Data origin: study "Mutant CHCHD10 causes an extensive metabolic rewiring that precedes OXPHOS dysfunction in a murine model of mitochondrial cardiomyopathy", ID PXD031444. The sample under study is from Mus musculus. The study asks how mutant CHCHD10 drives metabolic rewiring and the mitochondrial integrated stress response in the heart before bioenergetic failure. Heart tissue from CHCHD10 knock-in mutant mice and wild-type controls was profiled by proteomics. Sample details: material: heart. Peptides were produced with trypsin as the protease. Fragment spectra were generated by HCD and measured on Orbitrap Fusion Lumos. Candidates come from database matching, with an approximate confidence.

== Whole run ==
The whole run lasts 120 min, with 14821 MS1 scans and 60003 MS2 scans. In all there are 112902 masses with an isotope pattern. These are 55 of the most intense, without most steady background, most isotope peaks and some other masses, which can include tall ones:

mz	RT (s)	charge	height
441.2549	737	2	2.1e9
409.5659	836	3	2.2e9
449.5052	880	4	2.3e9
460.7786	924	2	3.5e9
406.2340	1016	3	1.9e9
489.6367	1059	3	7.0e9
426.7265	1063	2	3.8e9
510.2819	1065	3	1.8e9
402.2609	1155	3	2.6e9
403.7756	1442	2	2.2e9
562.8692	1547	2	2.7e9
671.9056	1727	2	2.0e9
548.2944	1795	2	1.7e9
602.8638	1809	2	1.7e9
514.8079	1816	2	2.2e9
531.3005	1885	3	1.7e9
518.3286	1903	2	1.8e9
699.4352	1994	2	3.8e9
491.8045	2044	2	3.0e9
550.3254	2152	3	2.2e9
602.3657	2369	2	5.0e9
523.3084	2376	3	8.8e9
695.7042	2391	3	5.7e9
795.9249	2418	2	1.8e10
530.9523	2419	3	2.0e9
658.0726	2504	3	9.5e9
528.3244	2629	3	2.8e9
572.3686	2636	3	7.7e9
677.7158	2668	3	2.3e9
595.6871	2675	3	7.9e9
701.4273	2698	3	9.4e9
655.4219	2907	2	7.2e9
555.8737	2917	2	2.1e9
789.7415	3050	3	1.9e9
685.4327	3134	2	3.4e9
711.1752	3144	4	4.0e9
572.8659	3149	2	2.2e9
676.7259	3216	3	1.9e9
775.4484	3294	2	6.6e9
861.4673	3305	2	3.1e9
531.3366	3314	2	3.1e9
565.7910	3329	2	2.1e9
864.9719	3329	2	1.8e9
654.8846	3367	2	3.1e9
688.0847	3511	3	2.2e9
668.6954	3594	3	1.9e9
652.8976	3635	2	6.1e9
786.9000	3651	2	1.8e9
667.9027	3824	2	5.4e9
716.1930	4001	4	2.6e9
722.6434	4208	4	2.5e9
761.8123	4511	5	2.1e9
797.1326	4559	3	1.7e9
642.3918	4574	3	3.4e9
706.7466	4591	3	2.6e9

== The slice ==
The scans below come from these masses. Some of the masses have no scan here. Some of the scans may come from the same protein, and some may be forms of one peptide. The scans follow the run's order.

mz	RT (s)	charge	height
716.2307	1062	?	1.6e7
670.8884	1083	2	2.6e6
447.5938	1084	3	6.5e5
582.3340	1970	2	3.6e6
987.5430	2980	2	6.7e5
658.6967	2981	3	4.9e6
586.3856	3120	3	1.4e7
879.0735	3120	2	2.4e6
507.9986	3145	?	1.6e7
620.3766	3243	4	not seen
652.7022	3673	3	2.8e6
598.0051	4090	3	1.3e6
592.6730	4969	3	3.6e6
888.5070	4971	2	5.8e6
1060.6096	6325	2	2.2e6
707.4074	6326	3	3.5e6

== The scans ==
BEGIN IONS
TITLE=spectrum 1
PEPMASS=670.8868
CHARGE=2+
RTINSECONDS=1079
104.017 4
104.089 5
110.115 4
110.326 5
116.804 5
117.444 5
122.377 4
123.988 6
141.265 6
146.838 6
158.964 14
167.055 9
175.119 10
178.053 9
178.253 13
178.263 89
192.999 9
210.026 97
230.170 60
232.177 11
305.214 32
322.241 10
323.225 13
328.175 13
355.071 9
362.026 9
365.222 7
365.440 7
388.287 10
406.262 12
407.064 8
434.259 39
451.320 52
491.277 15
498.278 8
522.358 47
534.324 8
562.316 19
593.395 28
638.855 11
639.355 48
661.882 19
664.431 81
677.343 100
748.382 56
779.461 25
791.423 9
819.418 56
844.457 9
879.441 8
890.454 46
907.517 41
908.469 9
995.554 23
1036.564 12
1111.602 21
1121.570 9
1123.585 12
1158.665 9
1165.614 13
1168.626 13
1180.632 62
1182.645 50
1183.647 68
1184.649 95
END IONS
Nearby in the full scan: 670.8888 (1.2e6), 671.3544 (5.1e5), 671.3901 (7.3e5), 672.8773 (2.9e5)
Interpretation: [+304.2071]-EGADAAAK[+304.2071]
Assignment confidence: 99%
Protein: Dynactin subunit 1 (Dctn1, O08788)
Marked peaks: 305.214 tag ion, 406.262 a1, 434.259 b1, 451.320 y1, 491.277 b2, 522.358 y2, 534.324 a3, 562.316 b3, 593.395 y3, 661.882 precursor-H2O 2+, 664.431 y4, 677.343 b4, 748.382 b5, 779.461 y5, 791.423 a6, 819.418 b6, 890.454 b7, 907.517 y7

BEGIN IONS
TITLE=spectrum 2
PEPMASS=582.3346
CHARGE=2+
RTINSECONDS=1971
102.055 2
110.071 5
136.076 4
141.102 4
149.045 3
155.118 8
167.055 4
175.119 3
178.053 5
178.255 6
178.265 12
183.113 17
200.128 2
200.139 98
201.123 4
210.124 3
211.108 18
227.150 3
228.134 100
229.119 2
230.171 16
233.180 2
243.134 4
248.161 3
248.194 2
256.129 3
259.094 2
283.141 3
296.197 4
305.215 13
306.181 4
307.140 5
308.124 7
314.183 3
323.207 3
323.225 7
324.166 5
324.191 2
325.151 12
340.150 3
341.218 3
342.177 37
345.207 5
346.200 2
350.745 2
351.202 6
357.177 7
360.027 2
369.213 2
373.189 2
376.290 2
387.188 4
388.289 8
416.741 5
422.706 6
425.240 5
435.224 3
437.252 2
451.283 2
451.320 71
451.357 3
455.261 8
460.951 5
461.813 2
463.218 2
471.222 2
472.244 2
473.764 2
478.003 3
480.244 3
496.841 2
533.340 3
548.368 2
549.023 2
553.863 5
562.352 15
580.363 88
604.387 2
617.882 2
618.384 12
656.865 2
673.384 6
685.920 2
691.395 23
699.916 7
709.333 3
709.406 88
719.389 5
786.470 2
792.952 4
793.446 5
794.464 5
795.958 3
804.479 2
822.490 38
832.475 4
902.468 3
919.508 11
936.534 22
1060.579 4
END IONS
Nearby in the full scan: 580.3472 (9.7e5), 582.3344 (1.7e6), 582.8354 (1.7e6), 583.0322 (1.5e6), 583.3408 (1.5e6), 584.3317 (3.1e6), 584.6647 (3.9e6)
Interpretation: NLNLEEK[+304.2071]
Assignment confidence: 98%
Protein: Dynactin subunit 1 (Dctn1, O08788)
Marked peaks: 102.055 imm(E), 200.139 a2, 210.124 b2-H2O, 211.108 b2-NH3, 228.134 b2, 243.134 internal LE, 259.094 internal EE, 305.215 tag ion, 314.183 a3, 324.166 b3-H2O, 325.151 b3-NH3, 341.218 internal LNL, 342.177 b3, 357.177 internal NLE, 437.252 b4-H2O, 451.320 y1, 455.261 b4, 562.352 y2-H2O, 580.363 y2, 691.395 y3-H2O, 709.406 y3, 804.479 y4-H2O, 822.490 y4, 919.508 y5-NH3, 936.534 y5

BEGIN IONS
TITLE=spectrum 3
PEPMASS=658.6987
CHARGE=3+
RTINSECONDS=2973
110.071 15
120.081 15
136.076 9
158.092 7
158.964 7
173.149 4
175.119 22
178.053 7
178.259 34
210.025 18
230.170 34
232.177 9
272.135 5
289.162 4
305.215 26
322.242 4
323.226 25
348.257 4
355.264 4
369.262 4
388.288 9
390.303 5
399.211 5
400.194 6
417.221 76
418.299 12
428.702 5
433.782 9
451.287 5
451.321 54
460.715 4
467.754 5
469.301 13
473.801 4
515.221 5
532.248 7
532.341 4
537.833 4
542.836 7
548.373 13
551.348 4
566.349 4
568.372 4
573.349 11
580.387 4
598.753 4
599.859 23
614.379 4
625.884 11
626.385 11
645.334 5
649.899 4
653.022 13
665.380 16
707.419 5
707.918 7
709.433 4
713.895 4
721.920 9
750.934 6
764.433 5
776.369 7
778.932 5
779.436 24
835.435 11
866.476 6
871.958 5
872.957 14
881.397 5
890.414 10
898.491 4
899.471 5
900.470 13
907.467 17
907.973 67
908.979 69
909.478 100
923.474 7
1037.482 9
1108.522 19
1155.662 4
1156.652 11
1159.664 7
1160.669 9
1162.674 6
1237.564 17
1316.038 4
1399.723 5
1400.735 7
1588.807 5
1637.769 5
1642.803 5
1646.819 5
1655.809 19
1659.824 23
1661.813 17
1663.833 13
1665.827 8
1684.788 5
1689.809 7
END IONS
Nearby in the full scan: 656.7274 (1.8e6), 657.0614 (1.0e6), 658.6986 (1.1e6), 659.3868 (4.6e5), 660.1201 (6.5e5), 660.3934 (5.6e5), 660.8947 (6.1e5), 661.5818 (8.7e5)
Interpretation: [+304.2071]-K[+304.2071]EAFNMIDQNR
Assignment confidence: 99%
Protein: Myosin regulatory light chain 12B (Myl12b, Q3THE2) (or a close relative)
Marked peaks: 120.081 imm(F), 158.092 y1-NH3, 175.119 y1, 272.135 y2-NH3, 289.162 y2, 305.215 tag ion, 369.262 b1 2+, 399.211 y3-H2O, 400.194 y3-NH3, 417.221 y3, 433.782 b2 2+, 469.301 b3 2+, 515.221 y4-NH3, 532.248 y4, 542.836 b4 2+, 599.859 b5 2+, 645.334 y5, 653.022 precursor-NH3 3+, 665.380 b6 2+, 721.920 b7 2+, 776.369 y6, 779.436 b8 2+, 890.414 y7, 1037.482 y8, 1108.522 y9, 1237.564 y10

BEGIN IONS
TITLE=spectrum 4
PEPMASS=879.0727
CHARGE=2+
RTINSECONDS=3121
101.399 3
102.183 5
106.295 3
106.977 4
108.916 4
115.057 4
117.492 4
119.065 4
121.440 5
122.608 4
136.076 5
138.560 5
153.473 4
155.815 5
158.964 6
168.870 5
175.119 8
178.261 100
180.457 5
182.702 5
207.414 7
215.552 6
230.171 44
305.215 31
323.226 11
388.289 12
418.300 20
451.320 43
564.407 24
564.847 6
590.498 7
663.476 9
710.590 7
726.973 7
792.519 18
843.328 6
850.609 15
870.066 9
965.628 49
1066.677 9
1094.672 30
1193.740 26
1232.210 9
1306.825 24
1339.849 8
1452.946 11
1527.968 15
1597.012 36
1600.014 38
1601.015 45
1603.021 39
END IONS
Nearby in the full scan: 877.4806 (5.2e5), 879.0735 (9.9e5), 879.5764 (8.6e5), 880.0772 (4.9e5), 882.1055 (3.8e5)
Interpretation: [+304.2071]-LK[+304.2071]DEVLK[+304.2071]
Assignment confidence: 99%
Protein: Dynactin subunit 1 (Dctn1, O08788) (or a close relative)
Marked peaks: 305.215 tag ion, 418.300 b1, 451.320 y1, 564.407 y2, 663.476 y3, 792.519 y4, 850.609 b2, 870.066 precursor-H2O 2+, 965.628 b3, 1066.677 a4, 1094.672 b4, 1193.740 b5, 1306.825 b6, 1339.849 y6

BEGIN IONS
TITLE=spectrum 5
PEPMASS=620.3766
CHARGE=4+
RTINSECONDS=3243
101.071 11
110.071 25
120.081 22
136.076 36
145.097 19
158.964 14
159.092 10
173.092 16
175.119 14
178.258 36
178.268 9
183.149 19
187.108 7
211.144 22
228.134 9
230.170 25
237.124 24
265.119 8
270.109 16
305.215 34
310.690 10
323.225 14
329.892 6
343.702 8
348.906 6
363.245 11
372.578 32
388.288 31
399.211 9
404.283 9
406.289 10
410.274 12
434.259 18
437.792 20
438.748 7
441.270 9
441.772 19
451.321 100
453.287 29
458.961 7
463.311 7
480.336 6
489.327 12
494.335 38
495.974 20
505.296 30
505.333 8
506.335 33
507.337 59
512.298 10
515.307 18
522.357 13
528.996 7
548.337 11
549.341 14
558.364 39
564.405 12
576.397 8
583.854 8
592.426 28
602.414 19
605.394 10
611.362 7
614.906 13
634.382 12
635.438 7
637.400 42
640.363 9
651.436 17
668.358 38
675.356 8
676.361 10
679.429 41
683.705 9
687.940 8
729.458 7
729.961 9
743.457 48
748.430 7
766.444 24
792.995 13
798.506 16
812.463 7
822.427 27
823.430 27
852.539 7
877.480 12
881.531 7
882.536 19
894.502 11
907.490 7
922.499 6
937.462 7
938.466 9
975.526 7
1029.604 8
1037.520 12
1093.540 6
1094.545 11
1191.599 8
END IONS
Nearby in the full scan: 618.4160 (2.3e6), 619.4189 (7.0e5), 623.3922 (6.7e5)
Interpretation: [+304.2071]-HK[+304.2071]IQLEQVQEWK[+304.2071]
Assignment confidence: 90%
Protein: Dynactin subunit 1 (Dctn1, O08788)
Marked peaks: 101.071 imm(Q), 110.071 imm(H), 159.092 imm(W), 305.215 tag ion, 310.690 y2-NH3 2+, 329.892 b3 3+, 372.578 b4 3+, 410.274 b5 3+, 437.792 b2 2+, 438.748 y4-H2O 2+, 451.321 y1, 453.287 b6 3+, 494.335 b3 2+, 495.974 b7 3+, 528.996 b8 3+, 558.364 b4 2+, 614.906 b5 2+, 637.400 y2, 679.429 b6 2+, 743.457 b7 2+, 748.430 y3-H2O, 766.444 y3, 792.995 b8 2+, 877.480 y4-NH3, 894.502 y4

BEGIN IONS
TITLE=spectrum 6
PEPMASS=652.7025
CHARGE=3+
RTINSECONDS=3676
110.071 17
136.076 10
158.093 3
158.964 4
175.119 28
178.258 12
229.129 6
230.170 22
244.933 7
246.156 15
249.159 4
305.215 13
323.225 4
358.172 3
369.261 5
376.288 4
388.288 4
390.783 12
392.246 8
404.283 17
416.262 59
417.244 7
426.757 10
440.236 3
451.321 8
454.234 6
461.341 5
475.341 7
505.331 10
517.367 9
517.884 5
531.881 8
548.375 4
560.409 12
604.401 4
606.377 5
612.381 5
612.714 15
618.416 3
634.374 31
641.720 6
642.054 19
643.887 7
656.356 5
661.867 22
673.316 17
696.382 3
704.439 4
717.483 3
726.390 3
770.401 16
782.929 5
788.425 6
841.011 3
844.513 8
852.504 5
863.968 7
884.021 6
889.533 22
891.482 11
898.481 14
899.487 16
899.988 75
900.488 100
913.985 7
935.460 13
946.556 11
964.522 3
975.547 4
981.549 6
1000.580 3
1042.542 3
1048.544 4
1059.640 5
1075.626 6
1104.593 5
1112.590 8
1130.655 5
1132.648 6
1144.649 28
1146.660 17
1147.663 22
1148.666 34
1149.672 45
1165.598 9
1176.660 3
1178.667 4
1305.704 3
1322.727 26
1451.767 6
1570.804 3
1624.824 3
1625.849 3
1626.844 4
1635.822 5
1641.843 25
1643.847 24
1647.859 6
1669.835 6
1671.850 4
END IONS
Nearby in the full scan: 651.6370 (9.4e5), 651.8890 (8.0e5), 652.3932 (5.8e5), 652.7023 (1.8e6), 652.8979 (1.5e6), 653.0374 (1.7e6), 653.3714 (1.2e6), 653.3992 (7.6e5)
Interpretation: [+304.2071]-SLEPLMEMNK[+304.2071]R
Assignment confidence: 99%
Protein: Disks large homolog 2 (Dlg2, Q91XM9)
Marked peaks: 158.093 y1-NH3, 175.119 y1, 305.215 tag ion, 392.246 b1, 426.757 y4 2+, 505.331 b2, 606.377 a3, 634.374 b3, 661.867 y8 2+, 704.439 y3-NH3, 726.390 y9 2+, 782.929 y10 2+, 844.513 b5, 852.504 y4, 964.522 y5-NH3, 975.547 b6, 981.549 y5, 1104.593 b7, 1112.590 y6, 1305.704 y8-NH3, 1322.727 y8, 1451.767 y9
Looks chimeric with: [+304.2071]-VLSIGDGIAR (2+), giving 246.156 y2, 416.262 y4, 517.367 b2, 604.401 b3, 717.483 b4, 788.425 y8, 889.533 b6, 946.556 b7, 1059.640 b8

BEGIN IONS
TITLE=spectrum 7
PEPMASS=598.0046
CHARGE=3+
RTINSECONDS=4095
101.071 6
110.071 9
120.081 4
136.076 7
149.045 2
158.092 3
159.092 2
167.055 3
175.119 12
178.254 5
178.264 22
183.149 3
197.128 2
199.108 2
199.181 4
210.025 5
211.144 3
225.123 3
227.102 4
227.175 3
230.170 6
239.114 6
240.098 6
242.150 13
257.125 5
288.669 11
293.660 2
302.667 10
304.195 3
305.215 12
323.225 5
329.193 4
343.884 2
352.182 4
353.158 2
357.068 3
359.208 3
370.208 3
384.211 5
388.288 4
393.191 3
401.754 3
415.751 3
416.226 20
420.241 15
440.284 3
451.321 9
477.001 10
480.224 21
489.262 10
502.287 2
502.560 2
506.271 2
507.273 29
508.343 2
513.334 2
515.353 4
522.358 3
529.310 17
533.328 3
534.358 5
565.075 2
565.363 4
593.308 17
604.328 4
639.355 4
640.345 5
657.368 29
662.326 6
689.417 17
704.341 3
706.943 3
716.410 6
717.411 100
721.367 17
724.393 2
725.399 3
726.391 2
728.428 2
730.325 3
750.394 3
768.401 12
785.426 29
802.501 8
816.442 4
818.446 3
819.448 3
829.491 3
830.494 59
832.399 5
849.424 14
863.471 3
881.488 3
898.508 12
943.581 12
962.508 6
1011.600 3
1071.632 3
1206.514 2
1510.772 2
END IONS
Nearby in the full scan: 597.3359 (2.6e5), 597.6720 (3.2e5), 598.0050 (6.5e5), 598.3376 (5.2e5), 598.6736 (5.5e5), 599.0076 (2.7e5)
Interpretation: [+304.2071]-DSPLLLQQISAM[+15.9949]R
Assignment confidence: 99%
Protein: Dynactin subunit 1 (Dctn1, O08788)
Marked peaks: 101.071 imm(Q), 158.092 y1-NH3, 175.119 y1, 183.149 internal PL-CO, 199.181 internal LL-CO, 211.144 internal PL, 227.175 internal LL, 242.150 internal LQ, 257.125 internal QQ, 305.215 tag ion, 329.193 y3-CH4SO, 352.182 y6-H2O 2+, 370.208 internal LQQ, 393.191 y3, 416.226 y4-CH4SO, 420.241 b1, 480.224 y4, 489.262 b2-H2O, 507.273 b2, 529.310 y5-CH4SO, 593.308 y5, 604.328 b3, 657.368 y6-CH4SO, 689.417 a4, 704.341 y6-NH3, 717.411 b4, 721.367 y6, 785.426 y7-CH4SO, 802.501 a5, 830.494 b5, 832.399 y7-NH3, 849.424 y7, 898.508 y8-CH4SO, 943.581 b6, 962.508 y8, 1011.600 y9-CH4SO, 1071.632 b7

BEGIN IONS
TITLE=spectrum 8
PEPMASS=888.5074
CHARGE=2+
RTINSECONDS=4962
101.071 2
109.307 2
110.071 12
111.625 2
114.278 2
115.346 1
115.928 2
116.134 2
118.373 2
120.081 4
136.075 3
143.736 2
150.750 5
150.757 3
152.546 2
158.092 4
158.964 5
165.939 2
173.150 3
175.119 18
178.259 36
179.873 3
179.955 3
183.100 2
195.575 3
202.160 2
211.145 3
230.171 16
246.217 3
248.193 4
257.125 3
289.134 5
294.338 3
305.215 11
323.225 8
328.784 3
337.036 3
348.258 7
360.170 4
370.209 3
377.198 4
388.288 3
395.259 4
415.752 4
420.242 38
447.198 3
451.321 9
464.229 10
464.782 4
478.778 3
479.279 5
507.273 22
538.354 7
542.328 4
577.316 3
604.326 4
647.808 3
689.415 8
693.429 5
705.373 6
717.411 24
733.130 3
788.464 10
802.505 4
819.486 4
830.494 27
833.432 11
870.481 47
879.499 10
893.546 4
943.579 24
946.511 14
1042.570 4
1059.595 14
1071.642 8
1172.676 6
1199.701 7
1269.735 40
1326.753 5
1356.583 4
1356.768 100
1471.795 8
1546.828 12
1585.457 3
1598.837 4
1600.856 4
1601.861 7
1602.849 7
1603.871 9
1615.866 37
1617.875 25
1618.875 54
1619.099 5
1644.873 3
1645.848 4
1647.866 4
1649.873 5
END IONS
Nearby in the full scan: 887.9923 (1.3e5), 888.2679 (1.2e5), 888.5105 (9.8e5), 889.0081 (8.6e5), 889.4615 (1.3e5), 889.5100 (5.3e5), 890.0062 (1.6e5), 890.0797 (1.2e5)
Against scan 7, the neutral mass is about 15.99 Da lighter. The peaks in common include that scan's b1, b2, b3, b4, b5, b6, b7 and y1. Shifted by that mass: that scan's y3 to 377.198, y4 to 464.229, y5 to 577.316, y6 to 705.373, y7 to 833.432.
Interpretation: [+304.2071]-DSPLLLQQISAMR
Assignment confidence: 99%
Protein: Dynactin subunit 1 (Dctn1, O08788)
Marked peaks: 101.071 imm(Q), 158.092 y1-NH3, 175.119 y1, 211.145 internal PL, 257.125 internal QQ, 289.134 y2-NH3, 305.215 tag ion, 360.170 y3-NH3, 370.209 internal LQQ, 377.198 y3, 420.242 b1, 447.198 y4-NH3, 464.229 y4, 479.279 a2, 507.273 b2, 577.316 y5, 604.326 b3, 689.415 a4, 693.429 internal PLLLQQ, 705.373 y6, 717.411 b4, 802.505 a5, 830.494 b5, 833.432 y7, 879.499 precursor-H2O 2+, 943.579 b6, 946.511 y8, 1042.570 y9-NH3, 1059.595 y9, 1071.642 b7, 1172.676 y10, 1199.701 b8, 1269.735 y11, 1356.768 y12

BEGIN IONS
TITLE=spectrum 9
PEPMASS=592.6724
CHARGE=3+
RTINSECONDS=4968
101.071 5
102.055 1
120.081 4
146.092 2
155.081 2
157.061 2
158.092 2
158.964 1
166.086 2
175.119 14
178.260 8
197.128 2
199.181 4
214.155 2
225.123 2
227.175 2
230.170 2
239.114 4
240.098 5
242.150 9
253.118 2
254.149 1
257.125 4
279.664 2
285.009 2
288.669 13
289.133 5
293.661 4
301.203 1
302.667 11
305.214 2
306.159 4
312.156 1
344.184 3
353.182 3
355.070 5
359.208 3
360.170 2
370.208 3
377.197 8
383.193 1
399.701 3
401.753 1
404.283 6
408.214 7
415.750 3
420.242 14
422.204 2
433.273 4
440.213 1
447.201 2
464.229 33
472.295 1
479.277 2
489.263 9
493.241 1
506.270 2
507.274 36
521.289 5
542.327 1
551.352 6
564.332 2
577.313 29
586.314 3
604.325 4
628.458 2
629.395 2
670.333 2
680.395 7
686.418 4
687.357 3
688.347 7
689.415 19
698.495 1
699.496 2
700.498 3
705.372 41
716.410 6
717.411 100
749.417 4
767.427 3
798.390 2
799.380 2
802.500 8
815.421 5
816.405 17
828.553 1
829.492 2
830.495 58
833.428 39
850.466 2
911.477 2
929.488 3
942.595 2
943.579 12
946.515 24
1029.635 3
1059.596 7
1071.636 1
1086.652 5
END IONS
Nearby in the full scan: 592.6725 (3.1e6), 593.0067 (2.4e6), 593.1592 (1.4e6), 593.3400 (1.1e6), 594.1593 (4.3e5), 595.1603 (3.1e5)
The same neutral mass as scan 8, in a different charge state and at about the same time. Recurring here: scan 8's y1, y3, y4, y5, y6, y7, y8 and y9.
Interpretation: [+304.2071]-DSPLLLQQISAMR
Assignment confidence: 99%
Protein: Dynactin subunit 1 (Dctn1, O08788)
Marked peaks: 101.071 imm(Q), 158.092 y1-NH3, 175.119 y1, 199.181 internal LL-CO, 214.155 internal LQ-CO, 227.175 internal LL, 242.150 internal LQ, 257.125 internal QQ, 289.133 y2-NH3, 305.214 tag ion, 306.159 y2, 344.184 y6-H2O 2+, 360.170 y3-NH3, 370.208 internal LQQ, 377.197 y3, 408.214 y7-H2O 2+, 420.242 b1, 447.201 y4-NH3, 464.229 y4, 479.277 a2, 489.263 b2-H2O, 507.274 b2, 577.313 y5, 586.314 b3-H2O, 604.325 b3, 687.357 y6-H2O, 688.347 y6-NH3, 689.415 a4, 705.372 y6, 717.411 b4, 802.500 a5, 815.421 y7-H2O, 816.405 y7-NH3, 830.495 b5, 833.428 y7, 929.488 y8-NH3, 943.579 b6, 946.515 y8, 1059.596 y9, 1071.636 b7

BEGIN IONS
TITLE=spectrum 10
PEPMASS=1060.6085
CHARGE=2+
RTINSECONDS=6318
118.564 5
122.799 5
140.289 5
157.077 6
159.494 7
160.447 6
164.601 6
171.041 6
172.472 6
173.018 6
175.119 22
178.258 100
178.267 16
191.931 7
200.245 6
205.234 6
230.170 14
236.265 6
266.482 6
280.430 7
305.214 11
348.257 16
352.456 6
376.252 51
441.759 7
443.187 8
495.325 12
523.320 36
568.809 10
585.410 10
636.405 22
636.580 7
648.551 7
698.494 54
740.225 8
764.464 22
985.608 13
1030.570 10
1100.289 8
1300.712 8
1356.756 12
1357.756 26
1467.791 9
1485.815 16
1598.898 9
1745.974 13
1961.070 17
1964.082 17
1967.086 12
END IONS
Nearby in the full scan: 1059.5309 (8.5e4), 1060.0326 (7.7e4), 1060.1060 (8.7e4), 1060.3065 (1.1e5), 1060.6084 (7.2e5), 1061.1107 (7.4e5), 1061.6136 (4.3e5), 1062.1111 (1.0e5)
Interpretation: [+304.2071]-AFLQGGQEATDIALLLR
Assignment confidence: 99%
Protein: Dynactin subunit 1 (Dctn1, O08788)
Marked peaks: 175.119 y1, 305.214 tag ion, 348.257 a1, 376.252 b1, 495.325 a2, 523.320 b2, 585.410 y5, 636.405 b3, 698.494 y6, 764.464 b4, 985.608 y9, 1356.756 y13, 1467.791 y14-NH3

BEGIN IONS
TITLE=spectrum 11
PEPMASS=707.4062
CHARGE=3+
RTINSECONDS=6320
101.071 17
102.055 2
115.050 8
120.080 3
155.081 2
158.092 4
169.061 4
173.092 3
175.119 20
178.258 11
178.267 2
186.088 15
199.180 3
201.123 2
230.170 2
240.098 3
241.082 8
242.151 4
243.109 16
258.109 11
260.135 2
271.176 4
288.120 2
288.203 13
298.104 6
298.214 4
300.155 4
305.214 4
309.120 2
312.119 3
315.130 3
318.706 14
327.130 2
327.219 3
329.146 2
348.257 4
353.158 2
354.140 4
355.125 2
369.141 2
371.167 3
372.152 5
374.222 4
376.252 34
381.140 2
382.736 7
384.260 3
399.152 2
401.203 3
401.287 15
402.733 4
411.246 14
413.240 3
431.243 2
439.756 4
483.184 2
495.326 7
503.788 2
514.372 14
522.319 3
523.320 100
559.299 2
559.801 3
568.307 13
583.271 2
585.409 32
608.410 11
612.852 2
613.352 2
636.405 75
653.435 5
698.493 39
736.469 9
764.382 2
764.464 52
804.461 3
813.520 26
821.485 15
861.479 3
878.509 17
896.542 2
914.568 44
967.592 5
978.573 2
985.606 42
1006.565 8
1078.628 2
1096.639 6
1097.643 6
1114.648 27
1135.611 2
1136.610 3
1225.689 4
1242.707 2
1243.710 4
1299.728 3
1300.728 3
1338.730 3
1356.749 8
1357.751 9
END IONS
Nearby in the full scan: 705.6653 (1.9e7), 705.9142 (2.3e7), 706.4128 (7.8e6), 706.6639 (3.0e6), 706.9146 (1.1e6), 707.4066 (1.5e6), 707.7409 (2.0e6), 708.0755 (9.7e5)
The same neutral mass as scan 10, at another charge and at about the same time. Recurring here: scan 10's b2, b3, b4, y1, y5, y6, y9 and y13.
Interpretation: [+304.2071]-AFLQGGQEATDIALLLR
Assignment confidence: 99%
Protein: Dynactin subunit 1 (Dctn1, O08788)
Marked peaks: 101.071 imm(Q), 102.055 imm(E), 115.050 internal GG, 120.080 imm(F), 155.081 internal AT-H2O, 158.092 y1-NH3, 173.092 internal AT, 175.119 y1, 186.088 internal QG, 240.098 internal QE-H2O, 242.151 internal LQ, 243.109 internal QGG, 258.109 internal QE, 271.176 y2-NH3, 288.120 internal ATD, 288.203 y2, 298.214 internal IAL, 300.155 internal DIA, 305.214 tag ion, 315.130 internal GQE, 329.146 internal QEA, 348.257 a1, 371.167 internal QGGQ, 372.152 internal GGQE, 376.252 b1, 384.260 y3-NH3, 401.203 internal ATDI, 401.287 y3, 413.240 internal DIAL, 495.326 a2, 514.372 y4, 523.320 b2, 585.409 y5, 608.410 a3, 612.852 y11-H2O 2+, 613.352 y11-H2O 2+ isotope, 636.405 b3, 698.493 y6, 736.469 a4, 764.464 b4, 804.461 b5-NH3, 813.520 y7, 821.485 b5, 861.479 b6-NH3, 878.509 b6, 914.568 y8, 967.592 y9-H2O, 978.573 a7, 985.606 y9, 1006.565 b7, 1096.639 y10-H2O, 1097.643 y10-H2O isotope, 1114.648 y10, 1135.611 b8, 1136.610 b8 isotope, 1225.689 y11-NH3, 1242.707 y11, 1299.728 y12, 1300.728 y12 isotope, 1338.730 y13-H2O, 1356.749 y13, 1357.751 y13 isotope

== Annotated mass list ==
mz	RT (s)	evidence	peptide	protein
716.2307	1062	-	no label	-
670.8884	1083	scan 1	[+304.2071]-EGADAAAK[+304.2071]	Dctn1
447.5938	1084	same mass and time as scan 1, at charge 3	[+304.2071]-EGADAAAK[+304.2071]	Dctn1
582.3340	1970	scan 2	NLNLEEK[+304.2071]	Dctn1
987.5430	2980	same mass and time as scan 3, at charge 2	[+304.2071]-K[+304.2071]EAFNMIDQNR	Myl12b (or a close relative)
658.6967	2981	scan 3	[+304.2071]-K[+304.2071]EAFNMIDQNR	Myl12b (or a close relative)
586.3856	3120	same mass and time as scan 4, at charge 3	[+304.2071]-LK[+304.2071]DEVLK[+304.2071]	Dctn1 (or a close relative)
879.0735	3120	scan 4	[+304.2071]-LK[+304.2071]DEVLK[+304.2071]	Dctn1 (or a close relative)
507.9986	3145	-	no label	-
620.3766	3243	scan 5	[+304.2071]-HK[+304.2071]IQLEQVQEWK[+304.2071]	Dctn1
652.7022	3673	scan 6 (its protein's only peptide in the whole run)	[+304.2071]-SLEPLMEMNK[+304.2071]R	Dlg2 (rests on one peptide)
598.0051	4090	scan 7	[+304.2071]-DSPLLLQQISAM[+15.9949]R	Dctn1
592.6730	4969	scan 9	[+304.2071]-DSPLLLQQISAMR	Dctn1
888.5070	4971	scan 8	[+304.2071]-DSPLLLQQISAMR	Dctn1
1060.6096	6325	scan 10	[+304.2071]-AFLQGGQEATDIALLLR	Dctn1
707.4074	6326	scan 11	[+304.2071]-AFLQGGQEATDIALLLR	Dctn1

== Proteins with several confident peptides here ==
- Scans 1, 2, 4, 5, 7, 8, 9, 10 and 11: 6 peptides of Dynactin subunit 1 (Dctn1, O08788). These scans cover residues 120-127, 251-262, 447-453, 769-785, 1089-1101 and 1205-1211 of its 1281 residues. 1 of the peptides could also come from a close relative.